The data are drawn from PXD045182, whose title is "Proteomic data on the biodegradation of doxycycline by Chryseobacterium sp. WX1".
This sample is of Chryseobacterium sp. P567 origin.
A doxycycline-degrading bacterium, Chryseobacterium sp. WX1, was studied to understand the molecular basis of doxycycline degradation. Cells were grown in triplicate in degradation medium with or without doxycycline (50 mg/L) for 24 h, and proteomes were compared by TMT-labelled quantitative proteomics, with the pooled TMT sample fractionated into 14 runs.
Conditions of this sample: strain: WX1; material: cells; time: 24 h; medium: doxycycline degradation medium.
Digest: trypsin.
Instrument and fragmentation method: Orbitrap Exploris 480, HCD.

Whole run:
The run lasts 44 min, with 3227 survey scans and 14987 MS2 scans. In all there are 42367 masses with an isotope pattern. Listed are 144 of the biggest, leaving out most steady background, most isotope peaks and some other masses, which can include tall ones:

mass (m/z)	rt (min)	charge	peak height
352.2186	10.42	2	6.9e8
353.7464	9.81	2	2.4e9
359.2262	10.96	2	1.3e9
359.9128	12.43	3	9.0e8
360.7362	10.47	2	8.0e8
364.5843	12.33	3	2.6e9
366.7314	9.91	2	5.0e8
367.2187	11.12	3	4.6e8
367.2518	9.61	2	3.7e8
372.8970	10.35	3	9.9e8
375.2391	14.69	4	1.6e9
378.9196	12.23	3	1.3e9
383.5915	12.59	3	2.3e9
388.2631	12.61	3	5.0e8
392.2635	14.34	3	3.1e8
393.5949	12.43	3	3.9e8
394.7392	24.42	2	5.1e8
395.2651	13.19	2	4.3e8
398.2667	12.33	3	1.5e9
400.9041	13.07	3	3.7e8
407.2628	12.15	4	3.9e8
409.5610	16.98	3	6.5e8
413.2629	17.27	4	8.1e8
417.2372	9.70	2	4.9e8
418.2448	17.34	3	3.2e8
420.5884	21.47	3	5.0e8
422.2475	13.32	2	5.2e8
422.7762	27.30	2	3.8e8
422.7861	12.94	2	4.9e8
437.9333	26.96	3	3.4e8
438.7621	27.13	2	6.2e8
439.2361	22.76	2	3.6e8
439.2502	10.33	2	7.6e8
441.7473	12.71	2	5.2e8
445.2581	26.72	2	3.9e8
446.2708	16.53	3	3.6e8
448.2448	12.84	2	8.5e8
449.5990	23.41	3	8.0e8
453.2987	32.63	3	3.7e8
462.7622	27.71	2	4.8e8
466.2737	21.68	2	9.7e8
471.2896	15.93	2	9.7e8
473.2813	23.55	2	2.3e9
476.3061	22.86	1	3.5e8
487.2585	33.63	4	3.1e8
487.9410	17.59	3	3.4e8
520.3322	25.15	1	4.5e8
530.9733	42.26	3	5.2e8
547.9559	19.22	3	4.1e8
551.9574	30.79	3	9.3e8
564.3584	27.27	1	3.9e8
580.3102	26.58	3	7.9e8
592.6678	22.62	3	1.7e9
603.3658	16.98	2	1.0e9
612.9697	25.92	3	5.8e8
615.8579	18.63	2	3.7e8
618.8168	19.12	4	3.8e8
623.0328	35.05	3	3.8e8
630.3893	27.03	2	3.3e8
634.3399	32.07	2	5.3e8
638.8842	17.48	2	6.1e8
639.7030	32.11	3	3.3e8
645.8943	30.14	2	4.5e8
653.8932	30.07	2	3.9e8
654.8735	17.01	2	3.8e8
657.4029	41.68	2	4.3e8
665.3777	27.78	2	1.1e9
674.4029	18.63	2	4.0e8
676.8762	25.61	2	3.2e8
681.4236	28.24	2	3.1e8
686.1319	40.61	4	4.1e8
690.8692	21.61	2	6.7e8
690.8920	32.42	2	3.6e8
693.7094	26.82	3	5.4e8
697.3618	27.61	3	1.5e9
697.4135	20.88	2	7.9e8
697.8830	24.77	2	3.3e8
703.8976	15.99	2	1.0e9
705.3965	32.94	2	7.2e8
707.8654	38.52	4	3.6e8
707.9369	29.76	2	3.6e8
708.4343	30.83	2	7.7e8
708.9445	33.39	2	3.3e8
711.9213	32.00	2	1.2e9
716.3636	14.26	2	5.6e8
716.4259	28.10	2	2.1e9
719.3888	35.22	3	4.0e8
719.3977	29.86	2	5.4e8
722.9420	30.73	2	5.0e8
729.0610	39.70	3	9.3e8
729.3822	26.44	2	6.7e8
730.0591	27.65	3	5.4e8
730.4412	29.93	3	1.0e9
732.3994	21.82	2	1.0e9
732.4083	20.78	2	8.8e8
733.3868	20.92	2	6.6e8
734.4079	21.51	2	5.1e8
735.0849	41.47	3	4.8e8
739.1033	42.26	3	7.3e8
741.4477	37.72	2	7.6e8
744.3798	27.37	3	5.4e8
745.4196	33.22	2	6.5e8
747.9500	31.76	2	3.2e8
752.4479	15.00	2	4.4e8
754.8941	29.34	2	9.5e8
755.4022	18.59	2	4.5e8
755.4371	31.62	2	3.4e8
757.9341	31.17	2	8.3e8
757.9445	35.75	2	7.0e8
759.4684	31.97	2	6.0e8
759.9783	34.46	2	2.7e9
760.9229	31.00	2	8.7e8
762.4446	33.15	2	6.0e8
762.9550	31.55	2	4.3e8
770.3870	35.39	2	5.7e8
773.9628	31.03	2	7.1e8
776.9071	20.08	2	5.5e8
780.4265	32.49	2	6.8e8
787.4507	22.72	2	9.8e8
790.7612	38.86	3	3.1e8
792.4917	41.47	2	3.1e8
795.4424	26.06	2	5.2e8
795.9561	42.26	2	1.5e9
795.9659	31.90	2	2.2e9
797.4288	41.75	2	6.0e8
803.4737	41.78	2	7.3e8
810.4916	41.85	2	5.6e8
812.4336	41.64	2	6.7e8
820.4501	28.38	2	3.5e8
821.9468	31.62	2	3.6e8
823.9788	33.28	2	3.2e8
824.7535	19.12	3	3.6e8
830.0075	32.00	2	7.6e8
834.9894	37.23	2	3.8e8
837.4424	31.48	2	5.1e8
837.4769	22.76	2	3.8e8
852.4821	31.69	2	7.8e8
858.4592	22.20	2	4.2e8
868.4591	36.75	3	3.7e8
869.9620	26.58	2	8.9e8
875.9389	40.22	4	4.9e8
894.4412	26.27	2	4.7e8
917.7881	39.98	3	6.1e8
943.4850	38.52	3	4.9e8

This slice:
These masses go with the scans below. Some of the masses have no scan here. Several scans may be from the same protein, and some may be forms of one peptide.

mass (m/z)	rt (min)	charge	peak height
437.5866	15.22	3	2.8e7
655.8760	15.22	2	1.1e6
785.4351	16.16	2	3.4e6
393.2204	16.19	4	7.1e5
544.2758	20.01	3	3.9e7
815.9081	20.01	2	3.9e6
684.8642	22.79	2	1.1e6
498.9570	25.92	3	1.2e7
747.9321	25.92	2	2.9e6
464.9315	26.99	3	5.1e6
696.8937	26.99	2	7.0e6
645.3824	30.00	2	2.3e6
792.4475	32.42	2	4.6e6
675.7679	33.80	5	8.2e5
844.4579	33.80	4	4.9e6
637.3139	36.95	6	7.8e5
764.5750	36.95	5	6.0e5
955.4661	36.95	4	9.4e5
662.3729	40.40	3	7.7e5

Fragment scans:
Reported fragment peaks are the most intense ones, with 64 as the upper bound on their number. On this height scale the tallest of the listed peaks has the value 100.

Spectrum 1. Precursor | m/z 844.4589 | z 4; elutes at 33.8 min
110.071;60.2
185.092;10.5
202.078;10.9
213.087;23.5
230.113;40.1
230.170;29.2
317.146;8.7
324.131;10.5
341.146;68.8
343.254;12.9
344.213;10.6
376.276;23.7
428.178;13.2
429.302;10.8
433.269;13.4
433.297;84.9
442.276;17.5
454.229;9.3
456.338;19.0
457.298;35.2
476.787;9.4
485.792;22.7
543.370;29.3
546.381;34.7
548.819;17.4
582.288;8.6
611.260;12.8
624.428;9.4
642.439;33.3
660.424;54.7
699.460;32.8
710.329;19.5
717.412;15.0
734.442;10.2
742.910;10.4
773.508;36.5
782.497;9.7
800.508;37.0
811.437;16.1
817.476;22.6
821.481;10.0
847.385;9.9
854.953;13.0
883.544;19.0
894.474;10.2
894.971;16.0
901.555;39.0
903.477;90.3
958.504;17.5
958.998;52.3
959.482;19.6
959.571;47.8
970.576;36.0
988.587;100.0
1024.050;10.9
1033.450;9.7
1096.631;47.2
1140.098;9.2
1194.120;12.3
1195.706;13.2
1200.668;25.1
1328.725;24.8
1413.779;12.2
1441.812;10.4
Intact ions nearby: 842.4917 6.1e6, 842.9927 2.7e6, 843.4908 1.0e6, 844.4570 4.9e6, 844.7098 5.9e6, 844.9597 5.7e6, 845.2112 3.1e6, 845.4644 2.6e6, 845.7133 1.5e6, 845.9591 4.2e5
Sequence: (+229.16)-LLSVGTTSPDQIQPSHASMVHGELNIGK(+229.16) [high]
Peak annotations: 988.587 = b8 | 903.477 = y15++ | 433.297 = y2 | 341.146 = int(PDQ) | 110.071 = imm H | 660.424 = y4 | 958.998 = y16-NH3++ | 959.571 = y7 | 1096.631 = y8 | 901.555 = b7 | 800.508 = b6 | 773.508 = y5 | 970.576 = b8-H2O | 546.381 = y3 | 642.439 = b4 | 699.460 = b5 | 543.370 = b3 | 230.170 = intact tag | 1200.668 = b10 | 1328.725 = b11 | 376.276 = y1 | 213.087 = int(PD) | 456.338 = b2 | 883.544 = b7-H2O | 958.504 = y16-H2O++ | 548.819 = y8++ | 811.437 = y13++ | 894.971 = y15-NH3++ | 428.178 = int(SPDQ) | 1195.706 = y9 | 854.953 = y14++ | 343.254 = b1 | 611.260 = int(PSHASM) | 1194.120 = y20++ | 1413.779 = y11 | 1024.050 = y17++ | 185.092 = int(SP) | 324.131 = int(HGE) | 742.910 = y12++ | 1441.812 = b12 | 894.474 = y15-H2O++ | 782.497 = b6-H2O | 624.428 = b4-H2O | 454.229 = int(PDQI) | 1140.098 = b20++ | 582.288 = int(PDQIQ)

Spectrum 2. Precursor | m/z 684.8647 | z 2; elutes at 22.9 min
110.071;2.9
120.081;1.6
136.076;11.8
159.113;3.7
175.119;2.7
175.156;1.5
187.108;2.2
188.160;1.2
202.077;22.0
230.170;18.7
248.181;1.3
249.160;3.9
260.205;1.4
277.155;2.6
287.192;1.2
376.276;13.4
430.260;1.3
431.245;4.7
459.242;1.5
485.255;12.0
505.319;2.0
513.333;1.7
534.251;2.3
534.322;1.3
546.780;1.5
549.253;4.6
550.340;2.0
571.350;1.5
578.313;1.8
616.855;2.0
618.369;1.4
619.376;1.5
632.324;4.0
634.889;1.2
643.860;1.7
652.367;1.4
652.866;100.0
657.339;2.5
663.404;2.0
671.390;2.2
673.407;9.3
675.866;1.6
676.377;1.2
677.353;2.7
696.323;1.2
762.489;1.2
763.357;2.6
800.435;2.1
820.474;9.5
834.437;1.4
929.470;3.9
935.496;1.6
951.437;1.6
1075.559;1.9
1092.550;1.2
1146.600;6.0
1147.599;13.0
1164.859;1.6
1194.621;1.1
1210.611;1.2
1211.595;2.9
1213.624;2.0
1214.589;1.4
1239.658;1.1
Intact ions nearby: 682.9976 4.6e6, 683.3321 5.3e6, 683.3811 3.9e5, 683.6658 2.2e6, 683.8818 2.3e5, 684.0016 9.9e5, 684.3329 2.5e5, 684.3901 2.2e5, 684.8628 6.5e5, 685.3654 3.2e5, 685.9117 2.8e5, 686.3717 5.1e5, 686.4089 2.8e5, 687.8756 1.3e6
Sequence: (+229.16)-GM(+15.99)DFPAEK(+229.16) [fairly high]
Peak annotations: 652.866 = parent-CH4SO++ | 230.170 = intact tag | 376.276 = y1 | 485.255 = b3-CH4SO | 820.474 = y5 | 673.407 = y4 | 549.253 = b3 | 632.324 = b4-CH4SO | 505.319 = y2 | 935.496 = y6 | 120.081 = imm F | 675.866 = parent-H2O++ | 287.192 = b1 | 696.323 = b4

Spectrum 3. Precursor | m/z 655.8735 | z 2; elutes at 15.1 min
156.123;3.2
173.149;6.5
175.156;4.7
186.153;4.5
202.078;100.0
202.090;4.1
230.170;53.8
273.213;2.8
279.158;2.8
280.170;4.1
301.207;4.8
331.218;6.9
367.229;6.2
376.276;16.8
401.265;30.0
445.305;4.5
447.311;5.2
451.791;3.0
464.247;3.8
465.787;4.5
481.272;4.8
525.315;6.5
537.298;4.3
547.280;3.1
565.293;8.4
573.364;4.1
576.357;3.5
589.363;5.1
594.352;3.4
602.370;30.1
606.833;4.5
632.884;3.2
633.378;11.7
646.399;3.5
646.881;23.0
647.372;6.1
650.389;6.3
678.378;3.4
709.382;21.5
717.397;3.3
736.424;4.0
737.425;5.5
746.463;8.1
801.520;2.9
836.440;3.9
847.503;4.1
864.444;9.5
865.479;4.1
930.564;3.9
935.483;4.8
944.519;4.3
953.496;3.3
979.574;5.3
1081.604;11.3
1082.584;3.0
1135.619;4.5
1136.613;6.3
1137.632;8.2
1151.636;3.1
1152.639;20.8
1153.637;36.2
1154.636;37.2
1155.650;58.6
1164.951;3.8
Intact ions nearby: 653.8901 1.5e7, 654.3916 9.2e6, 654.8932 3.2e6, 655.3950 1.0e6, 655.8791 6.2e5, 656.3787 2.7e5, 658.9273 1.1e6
Sequence: (+229.16)-HNLDPEK(+229.16) [fairly high]
Peak annotations: 230.170 = intact tag | 602.370 = y3 | 709.382 = b4 | 376.276 = y1 | 367.229 = b1 | 481.272 = b2 | 935.483 = b6 | 944.519 = y6 | 464.247 = b2-NH3 | 594.352 = b3 | 717.397 = y4

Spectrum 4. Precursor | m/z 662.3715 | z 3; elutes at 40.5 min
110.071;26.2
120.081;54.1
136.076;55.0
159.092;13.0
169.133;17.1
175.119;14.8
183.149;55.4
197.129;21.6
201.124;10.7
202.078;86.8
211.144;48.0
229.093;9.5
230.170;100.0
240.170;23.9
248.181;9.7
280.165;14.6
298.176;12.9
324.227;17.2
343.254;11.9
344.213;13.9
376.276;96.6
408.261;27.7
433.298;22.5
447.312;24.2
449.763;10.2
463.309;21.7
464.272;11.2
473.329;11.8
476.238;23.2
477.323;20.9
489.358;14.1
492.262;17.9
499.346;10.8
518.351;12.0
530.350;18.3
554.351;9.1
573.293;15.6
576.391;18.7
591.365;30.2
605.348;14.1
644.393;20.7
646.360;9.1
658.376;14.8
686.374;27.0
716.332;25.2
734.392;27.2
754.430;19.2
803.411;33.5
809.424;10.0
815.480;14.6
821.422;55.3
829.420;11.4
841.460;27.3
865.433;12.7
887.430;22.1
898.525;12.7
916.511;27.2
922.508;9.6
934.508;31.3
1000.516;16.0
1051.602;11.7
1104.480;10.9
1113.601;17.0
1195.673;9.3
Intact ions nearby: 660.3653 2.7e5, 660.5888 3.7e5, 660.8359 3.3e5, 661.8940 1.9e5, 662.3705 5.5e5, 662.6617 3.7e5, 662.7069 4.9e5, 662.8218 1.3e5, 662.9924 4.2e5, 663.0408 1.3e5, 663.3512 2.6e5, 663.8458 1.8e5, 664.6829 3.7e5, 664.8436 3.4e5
Sequence: (+229.16)-DFIESLPLSYNTK(+229.16) [high]
Peak annotations: 230.170 = intact tag | 376.276 = y1 | 821.422 = b5 | 136.076 = imm Y | 120.081 = imm F | 803.411 = b5-H2O | 934.508 = b6 | 591.365 = y3 | 841.460 = y5 | 734.392 = b4 | 477.323 = y2 | 754.430 = y4 | 492.262 = b2 | 324.227 = int(LPL) | 280.165 = int(SLP-H2O) | 605.348 = b3 | 298.176 = int(SLP) | 1051.602 = y7 | 464.272 = a2
Another precursor seems to contribute: (+229.16)-MDPIPVC(+57.02)DIPEEWR/3 at m/z 662.66, with 175.119 = y1 | 476.238 = b2 | 573.293 = b3 | 686.374 = b4 | 716.332 = y5 | 829.420 = y6 | 1104.480 = y8

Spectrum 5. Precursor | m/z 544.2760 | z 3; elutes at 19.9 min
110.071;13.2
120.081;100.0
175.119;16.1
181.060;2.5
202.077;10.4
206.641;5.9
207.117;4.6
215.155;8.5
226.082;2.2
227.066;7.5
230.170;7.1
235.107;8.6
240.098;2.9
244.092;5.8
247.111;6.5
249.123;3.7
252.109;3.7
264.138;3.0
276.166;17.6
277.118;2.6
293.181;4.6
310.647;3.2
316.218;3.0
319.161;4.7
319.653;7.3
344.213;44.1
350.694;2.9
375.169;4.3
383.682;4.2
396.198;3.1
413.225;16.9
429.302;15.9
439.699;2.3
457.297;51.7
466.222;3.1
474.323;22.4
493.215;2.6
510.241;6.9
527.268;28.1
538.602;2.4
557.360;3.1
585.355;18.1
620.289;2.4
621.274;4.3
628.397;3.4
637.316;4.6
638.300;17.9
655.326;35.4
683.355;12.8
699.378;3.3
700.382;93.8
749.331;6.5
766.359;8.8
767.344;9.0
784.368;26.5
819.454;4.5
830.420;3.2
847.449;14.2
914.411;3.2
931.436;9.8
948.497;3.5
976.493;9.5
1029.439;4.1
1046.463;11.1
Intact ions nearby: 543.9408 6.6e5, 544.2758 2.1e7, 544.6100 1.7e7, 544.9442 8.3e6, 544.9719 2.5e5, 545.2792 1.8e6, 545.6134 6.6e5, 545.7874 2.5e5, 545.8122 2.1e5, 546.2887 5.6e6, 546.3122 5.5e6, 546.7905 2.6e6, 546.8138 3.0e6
Sequence: (+229.16)-NIQDFEQNHTR [high]
Peak annotations: 120.081 = imm F | 700.382 = b4 | 457.297 = b2 | 344.213 = b1 | 655.326 = y5 | 527.268 = y4 | 784.368 = y6 | 585.355 = b3 | 638.300 = y5-NH3 | 276.166 = y2 | 413.225 = y3 | 175.119 = y1 | 429.302 = a2 | 847.449 = b5 | 110.071 = imm H | 683.355 = b4-NH3 | 1046.463 = y8 | 931.436 = y7 | 976.493 = b6 | 767.344 = y6-NH3 | 766.359 = y6-H2O | 319.653 = y5-NH3++ | 230.170 = intact tag | 510.241 = y4-NH3 | 244.092 = int(QD) | 319.161 = y5-H2O++ | 637.316 = y5-H2O | 207.117 = y3++ | 819.454 = a5 | 383.682 = y6-H2O++ | 1029.439 = y8-NH3 | 249.123 = int(FE-CO) | 252.109 = int(NH) | 948.497 = a6 | 914.411 = y7-NH3 | 830.420 = b5-NH3 | 466.222 = y7++ | 557.360 = a3 | 396.198 = y3-NH3 | 316.218 = a1 | 264.138 = y4++ | 277.118 = int(FE) | 538.602 = parent-NH3+++

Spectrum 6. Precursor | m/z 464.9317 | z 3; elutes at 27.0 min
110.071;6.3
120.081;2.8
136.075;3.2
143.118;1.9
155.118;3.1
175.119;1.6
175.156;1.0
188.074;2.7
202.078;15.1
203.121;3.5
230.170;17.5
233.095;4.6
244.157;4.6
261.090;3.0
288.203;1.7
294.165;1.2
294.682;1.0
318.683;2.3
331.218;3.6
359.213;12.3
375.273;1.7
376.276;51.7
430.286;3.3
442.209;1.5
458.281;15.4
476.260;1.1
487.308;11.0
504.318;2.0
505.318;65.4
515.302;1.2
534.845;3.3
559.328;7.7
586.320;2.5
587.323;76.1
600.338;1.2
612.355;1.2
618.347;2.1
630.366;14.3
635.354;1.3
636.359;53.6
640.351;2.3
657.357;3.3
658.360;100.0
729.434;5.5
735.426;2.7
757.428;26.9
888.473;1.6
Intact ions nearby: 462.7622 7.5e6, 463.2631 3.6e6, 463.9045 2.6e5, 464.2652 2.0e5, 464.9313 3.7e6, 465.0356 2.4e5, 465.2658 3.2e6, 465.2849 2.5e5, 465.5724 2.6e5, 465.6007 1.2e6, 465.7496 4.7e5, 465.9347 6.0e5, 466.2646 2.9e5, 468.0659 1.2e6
Sequence: (+229.16)-EVEAVMEK(+229.16) [high]
Peak annotations: 658.360 = b4 | 587.323 = b3 | 505.318 = y2 | 636.359 = y3 | 376.276 = y1 | 757.428 = b5 | 230.170 = intact tag | 458.281 = b2 | 630.366 = a4 | 359.213 = b1 | 487.308 = y2-H2O | 559.328 = a3 | 729.434 = a5 | 233.095 = int(ME-CO) | 244.157 = y2-H2O++ | 331.218 = a1 | 430.286 = a2 | 261.090 = int(ME) | 735.426 = y4 | 640.351 = b4-H2O | 318.683 = y3++ | 618.347 = y3-H2O | 888.473 = b6

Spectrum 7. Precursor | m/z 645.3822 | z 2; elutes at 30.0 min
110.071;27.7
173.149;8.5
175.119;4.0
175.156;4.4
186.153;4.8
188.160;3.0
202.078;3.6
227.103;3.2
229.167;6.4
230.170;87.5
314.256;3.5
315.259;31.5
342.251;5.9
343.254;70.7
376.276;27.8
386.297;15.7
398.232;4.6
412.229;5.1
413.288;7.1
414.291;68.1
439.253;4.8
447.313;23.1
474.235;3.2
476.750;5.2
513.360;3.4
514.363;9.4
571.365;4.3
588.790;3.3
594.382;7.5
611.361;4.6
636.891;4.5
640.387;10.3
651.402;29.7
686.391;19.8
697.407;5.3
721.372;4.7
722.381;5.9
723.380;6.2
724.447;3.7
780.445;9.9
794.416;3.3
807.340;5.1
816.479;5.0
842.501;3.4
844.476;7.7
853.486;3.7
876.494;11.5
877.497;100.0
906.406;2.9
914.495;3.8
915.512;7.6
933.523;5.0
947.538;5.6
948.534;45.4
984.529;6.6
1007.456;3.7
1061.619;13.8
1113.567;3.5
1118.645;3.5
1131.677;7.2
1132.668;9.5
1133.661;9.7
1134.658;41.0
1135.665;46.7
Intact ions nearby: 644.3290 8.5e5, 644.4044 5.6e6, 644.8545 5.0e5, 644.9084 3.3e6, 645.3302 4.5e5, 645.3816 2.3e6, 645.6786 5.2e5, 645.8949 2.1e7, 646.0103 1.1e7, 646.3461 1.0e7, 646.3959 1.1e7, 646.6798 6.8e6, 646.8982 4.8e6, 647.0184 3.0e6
Sequence: unknown

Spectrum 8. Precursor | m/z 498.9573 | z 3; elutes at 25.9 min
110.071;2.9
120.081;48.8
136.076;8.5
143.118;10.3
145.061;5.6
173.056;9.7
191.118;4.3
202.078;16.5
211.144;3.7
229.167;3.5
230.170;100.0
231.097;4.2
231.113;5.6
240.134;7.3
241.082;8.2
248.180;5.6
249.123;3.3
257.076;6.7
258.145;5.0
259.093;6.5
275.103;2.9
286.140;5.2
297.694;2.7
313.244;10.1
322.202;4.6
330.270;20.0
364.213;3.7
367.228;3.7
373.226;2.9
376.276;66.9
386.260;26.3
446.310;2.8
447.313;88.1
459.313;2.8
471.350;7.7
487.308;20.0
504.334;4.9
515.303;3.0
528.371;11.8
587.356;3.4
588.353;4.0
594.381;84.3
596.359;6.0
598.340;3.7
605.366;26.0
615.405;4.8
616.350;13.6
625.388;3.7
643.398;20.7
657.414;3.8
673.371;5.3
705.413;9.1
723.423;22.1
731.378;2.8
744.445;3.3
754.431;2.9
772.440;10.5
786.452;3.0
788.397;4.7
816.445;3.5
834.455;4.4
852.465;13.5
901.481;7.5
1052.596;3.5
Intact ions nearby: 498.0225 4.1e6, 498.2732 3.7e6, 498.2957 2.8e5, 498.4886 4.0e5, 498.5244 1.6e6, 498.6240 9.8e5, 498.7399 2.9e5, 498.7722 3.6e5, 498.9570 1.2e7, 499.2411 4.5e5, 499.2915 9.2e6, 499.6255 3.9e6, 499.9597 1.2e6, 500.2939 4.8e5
Sequence: DGLK(+229.16)EEFAK(+229.16) [high]
Peak annotations: 230.170 = intact tag | 447.313 = y2 | 594.381 = y3 | 376.276 = y1 | 120.081 = imm F | 605.366 = y6++ | 723.423 = y4 | 643.398 = b4 | 487.308 = int(K(+229.16)E) | 616.350 = int(K(+229.16)EE) | 852.465 = y5 | 528.371 = int(GLK(+229.16)) | 772.440 = b5 | 173.056 = b2 | 705.413 = y4-H2O | 241.082 = int(EE-H2O) | 471.350 = int(LK(+229.16)) | 901.481 = b6 | 259.093 = int(EE) | 596.359 = y6-H2O++ | 145.061 = a2 | 286.140 = b3 | 258.145 = a3 | 615.405 = a4 | 322.202 = b4++ | 834.455 = y5-H2O | 231.097 = int(EE-CO) | 657.414 = int(GLK(+229.16)E) | 598.340 = int(K(+229.16)EE-H2O) | 625.388 = b4-H2O | 744.445 = a5 | 754.431 = b5-H2O | 459.313 = int(K(+229.16)E-CO) | 297.694 = y3++

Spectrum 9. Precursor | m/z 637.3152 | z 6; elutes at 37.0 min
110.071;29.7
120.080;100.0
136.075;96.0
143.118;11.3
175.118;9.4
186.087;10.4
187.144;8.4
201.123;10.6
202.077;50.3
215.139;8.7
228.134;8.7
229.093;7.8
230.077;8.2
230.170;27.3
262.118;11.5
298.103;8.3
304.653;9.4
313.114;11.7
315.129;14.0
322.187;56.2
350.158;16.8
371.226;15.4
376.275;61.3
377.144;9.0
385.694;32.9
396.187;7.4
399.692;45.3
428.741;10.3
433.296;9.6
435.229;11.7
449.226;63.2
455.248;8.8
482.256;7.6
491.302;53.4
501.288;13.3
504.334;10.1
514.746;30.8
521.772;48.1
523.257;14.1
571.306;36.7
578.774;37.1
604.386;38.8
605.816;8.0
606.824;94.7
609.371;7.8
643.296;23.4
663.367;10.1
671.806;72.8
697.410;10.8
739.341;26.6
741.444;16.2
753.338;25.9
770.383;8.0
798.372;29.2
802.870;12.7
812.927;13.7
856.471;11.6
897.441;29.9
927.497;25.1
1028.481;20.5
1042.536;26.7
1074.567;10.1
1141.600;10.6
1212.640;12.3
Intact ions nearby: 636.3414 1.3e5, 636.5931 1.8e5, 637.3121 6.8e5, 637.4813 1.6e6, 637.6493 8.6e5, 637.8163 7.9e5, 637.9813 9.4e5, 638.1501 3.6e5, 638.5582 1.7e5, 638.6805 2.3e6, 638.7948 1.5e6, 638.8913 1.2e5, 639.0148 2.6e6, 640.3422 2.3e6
Sequence: (+229.16)-DHC(+57.02)GVVMQEGYVFNDTIANNIAVGEDHIDK(+229.16) [high]
Peak annotations: 120.080 = imm F | 136.075 = imm Y | 606.824 = y9++ | 671.806 = b10++ | 449.226 = b6++ | 376.275 = y1 | 491.302 = y2 | 521.772 = y7++ | 399.692 = b5++ | 604.386 = y3 | 578.774 = b8++ | 571.306 = y8++ | 514.746 = b7++ | 897.441 = b6 | 110.071 = imm H | 798.372 = b5 | 230.170 = intact tag | 1042.536 = y7 | 753.338 = b11++ | 643.296 = b9++ | 1028.481 = b7 | 350.158 = b4++ | 741.444 = y4 | 371.226 = y4++ | 315.129 = int(QEG) | 812.927 = y13++ | 802.870 = b12++ | 1212.640 = y9 | 856.471 = y5 | 262.118 = int(FN) | 1141.600 = y8 | 186.087 = int(AN) | 428.741 = y5++ | 663.367 = y10++ | 377.144 = int(FND) | 228.134 = int(NI) | 215.139 = int(TI) | 187.144 = int(TI-CO) | 230.077 = int(ND) | 770.383 = a5 | 229.093 = int(NN) | 482.256 = b2

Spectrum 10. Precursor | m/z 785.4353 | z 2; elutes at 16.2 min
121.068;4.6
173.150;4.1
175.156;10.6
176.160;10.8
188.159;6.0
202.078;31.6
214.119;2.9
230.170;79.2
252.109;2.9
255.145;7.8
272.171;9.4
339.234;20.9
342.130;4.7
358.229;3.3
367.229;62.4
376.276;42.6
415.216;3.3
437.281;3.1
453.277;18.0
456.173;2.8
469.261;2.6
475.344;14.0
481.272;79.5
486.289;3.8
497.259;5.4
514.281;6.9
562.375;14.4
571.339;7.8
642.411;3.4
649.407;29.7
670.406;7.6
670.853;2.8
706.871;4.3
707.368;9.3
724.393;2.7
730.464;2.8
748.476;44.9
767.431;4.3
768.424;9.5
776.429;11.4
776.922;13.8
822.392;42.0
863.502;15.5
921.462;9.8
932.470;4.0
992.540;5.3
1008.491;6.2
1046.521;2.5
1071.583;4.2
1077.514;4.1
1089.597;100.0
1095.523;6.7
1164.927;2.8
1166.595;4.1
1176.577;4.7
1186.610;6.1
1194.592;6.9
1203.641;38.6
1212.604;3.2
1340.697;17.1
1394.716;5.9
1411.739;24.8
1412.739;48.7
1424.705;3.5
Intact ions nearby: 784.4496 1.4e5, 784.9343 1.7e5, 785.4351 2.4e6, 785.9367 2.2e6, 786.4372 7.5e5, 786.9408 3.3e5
Sequence: (+229.16)-HNPEDVSSVK(+229.16) [high]
Peak annotations: 1089.597 = y8 | 481.272 = b2 | 230.170 = intact tag | 367.229 = b1 | 748.476 = y5 | 376.276 = y1 | 822.392 = b5 | 1203.641 = y9 | 649.407 = y4 | 339.234 = a1 | 453.277 = a2 | 863.502 = y6 | 562.375 = y3 | 475.344 = y2 | 776.922 = parent-NH3++ | 776.429 = parent-H2O++ | 921.462 = b6 | 707.368 = b4 | 1194.592 = b9 | 1095.523 = b8 | 1008.491 = b7 | 1186.610 = y9-NH3 | 992.540 = y7 | 1176.577 = b9-H2O | 342.130 = int(PED) | 1071.583 = y8-H2O | 1077.514 = b8-H2O | 1166.595 = a9 | 730.464 = y5-H2O | 456.173 = int(NPED)

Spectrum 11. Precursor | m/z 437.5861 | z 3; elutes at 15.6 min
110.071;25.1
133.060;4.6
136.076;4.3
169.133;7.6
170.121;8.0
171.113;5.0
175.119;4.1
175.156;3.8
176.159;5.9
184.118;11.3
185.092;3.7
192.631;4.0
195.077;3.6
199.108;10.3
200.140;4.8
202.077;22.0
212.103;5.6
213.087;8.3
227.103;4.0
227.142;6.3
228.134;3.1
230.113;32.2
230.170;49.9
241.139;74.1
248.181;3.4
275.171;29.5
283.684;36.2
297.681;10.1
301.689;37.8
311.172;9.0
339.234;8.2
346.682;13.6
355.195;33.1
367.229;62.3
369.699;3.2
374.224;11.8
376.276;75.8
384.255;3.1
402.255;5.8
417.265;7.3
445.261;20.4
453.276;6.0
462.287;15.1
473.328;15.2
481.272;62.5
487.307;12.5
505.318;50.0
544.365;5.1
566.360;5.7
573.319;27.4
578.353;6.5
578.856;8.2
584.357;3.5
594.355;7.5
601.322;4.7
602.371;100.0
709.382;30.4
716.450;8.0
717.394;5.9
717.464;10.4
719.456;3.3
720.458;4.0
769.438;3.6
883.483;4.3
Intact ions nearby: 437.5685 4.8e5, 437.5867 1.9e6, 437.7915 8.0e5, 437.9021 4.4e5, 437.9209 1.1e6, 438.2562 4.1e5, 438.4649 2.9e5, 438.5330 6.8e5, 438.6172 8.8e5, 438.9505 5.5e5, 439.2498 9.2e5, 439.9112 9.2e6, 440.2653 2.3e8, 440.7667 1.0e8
The same neutral mass as scan 3, at another charge. The peaks in common include that scan's b1, b2, b3, b4, y1, y3 and y4.
Sequence: (+229.16)-HNLDPEK(+229.16) [high]
Peak annotations: 602.371 = y3 | 376.276 = y1 | 241.139 = b2++ | 481.272 = b2 | 367.229 = b1 | 505.318 = y2 | 230.170 = intact tag | 301.689 = y3++ | 355.195 = b4++ | 709.382 = b4 | 110.071 = imm H | 346.682 = b4-NH3++ | 487.307 = y2-H2O | 184.118 = b1++ | 199.108 = int(PE-CO) | 297.681 = b3++ | 213.087 = int(DP) | 339.234 = a1 | 594.355 = b3 | 453.276 = a2 | 717.394 = y4 | 566.360 = a3 | 200.140 = int(NL-CO) | 227.103 = int(PE) | 185.092 = int(DP-CO) | 584.357 = y3-H2O | 228.134 = int(NL)

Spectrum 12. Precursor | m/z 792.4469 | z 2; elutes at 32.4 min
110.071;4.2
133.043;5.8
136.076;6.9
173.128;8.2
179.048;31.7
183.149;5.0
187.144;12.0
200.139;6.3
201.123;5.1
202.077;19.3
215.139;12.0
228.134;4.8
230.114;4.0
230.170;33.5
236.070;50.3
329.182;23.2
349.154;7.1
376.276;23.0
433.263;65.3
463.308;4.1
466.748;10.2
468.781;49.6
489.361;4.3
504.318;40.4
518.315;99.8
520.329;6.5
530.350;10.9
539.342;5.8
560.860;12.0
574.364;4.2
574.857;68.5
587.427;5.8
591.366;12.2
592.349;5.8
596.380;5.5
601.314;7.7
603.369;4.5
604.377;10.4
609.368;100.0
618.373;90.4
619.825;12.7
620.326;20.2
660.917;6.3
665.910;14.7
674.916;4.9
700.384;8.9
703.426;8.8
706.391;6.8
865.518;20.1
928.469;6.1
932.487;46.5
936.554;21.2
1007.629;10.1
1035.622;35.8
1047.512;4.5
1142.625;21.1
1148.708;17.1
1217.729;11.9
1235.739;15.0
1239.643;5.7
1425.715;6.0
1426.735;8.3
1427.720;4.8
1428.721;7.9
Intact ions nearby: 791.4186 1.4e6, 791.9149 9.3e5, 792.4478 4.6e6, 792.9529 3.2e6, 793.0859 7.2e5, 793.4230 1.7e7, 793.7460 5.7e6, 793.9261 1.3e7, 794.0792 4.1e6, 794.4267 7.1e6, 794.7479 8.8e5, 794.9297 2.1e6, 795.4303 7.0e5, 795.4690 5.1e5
Sequence: (+229.16)-K(+229.16)YDAVISIGC(+57.02) [high]
Peak annotations: 609.368 = b7-H2O++ | 518.315 = b5++ | 618.373 = b7++ | 574.857 = b6++ | 236.070 = y2 | 1035.622 = b5 | 230.170 = intact tag | 179.048 = y1 | 936.554 = b4 | 865.518 = b3 | 1148.708 = b6 | 1235.739 = b7 | 665.910 = b8-H2O++ | 1217.729 = b7-H2O | 1007.629 = a5 | 703.426 = b9++ | 173.128 = int(IS-CO) | 349.154 = y3 | 136.076 = imm Y | 587.427 = b1 | 133.043 = imm C(cam) | 201.123 = int(IS) | 674.916 = b8++

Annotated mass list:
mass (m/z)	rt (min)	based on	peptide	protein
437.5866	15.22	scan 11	(+229.16)-HNLDPEK(+229.16)	StlD/DarB family beta-ketosynthase (A0A411DNR3)
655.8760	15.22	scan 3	(+229.16)-HNLDPEK(+229.16)	StlD/DarB family beta-ketosynthase (A0A411DNR3)
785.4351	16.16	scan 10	(+229.16)-HNPEDVSSVK(+229.16)	MFS transporter (A0A411DIB8)
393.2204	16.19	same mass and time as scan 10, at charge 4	(+229.16)-HNPEDVSSVK(+229.16)	MFS transporter (A0A411DIB8)
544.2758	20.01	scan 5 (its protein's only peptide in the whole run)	(+229.16)-NIQDFEQNHTR	Bifunctional chorismate mutase/prephenate dehydratase (A0A0N0ZWS3) (rests on one peptide)
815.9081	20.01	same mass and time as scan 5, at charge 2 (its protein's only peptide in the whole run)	(+229.16)-NIQDFEQNHTR	Bifunctional chorismate mutase/prephenate dehydratase (A0A0N0ZWS3) (rests on one peptide)
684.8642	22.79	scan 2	(+229.16)-GM(+15.99)DFPAEK(+229.16)	StlD/DarB family beta-ketosynthase (A0A411DNR3)
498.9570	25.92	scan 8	DGLK(+229.16)EEFAK(+229.16)	StlD/DarB family beta-ketosynthase (A0A411DNR3)
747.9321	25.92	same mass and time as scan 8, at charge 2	DGLK(+229.16)EEFAK(+229.16)	StlD/DarB family beta-ketosynthase (A0A411DNR3)
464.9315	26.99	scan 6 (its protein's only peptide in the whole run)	(+229.16)-EVEAVMEK(+229.16)	coaE (rests on one peptide)
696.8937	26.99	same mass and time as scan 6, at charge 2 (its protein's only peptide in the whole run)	(+229.16)-EVEAVMEK(+229.16)	coaE (rests on one peptide)
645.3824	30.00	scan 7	unassigned	-
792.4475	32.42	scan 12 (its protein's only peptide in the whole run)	(+229.16)-K(+229.16)YDAVISIGC(+57.02)	ribH (rests on one peptide)
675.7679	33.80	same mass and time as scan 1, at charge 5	(+229.16)-LLSVGTTSPDQIQPSHASMVHGELNIGK(+229.16)	StlD/DarB family beta-ketosynthase (A0A411DNR3)
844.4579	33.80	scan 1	(+229.16)-LLSVGTTSPDQIQPSHASMVHGELNIGK(+229.16)	StlD/DarB family beta-ketosynthase (A0A411DNR3)
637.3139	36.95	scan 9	(+229.16)-DHC(+57.02)GVVMQEGYVFNDTIANNIAVGEDHIDK(+229.16)	Peptidase domain-containing ABC transporter (A0A411DSP6)
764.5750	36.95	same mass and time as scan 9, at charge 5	(+229.16)-DHC(+57.02)GVVMQEGYVFNDTIANNIAVGEDHIDK(+229.16)	Peptidase domain-containing ABC transporter (A0A411DSP6)
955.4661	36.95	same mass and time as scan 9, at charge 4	(+229.16)-DHC(+57.02)GVVMQEGYVFNDTIANNIAVGEDHIDK(+229.16)	Peptidase domain-containing ABC transporter (A0A411DSP6)
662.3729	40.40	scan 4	(+229.16)-DFIESLPLSYNTK(+229.16)	Peptidase domain-containing ABC transporter (A0A411DSP6)

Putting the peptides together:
- Scans 1, 2, 3, 8 and 11: 4 peptides of StlD/DarB family beta-ketosynthase (EU348_12810, A0A411DNR3, Chryseobacterium indologenes). These scans cover residues 87-114, 286-292, 307-315 and 317-324 of its 379 residues.
- Scans 4 and 9: 2 peptides of Peptidase domain-containing ABC transporter (EU348_20235, A0A411DSP6, Chryseobacterium indologenes). These scans cover residues 565-594 and 608-620 of its 731 residues.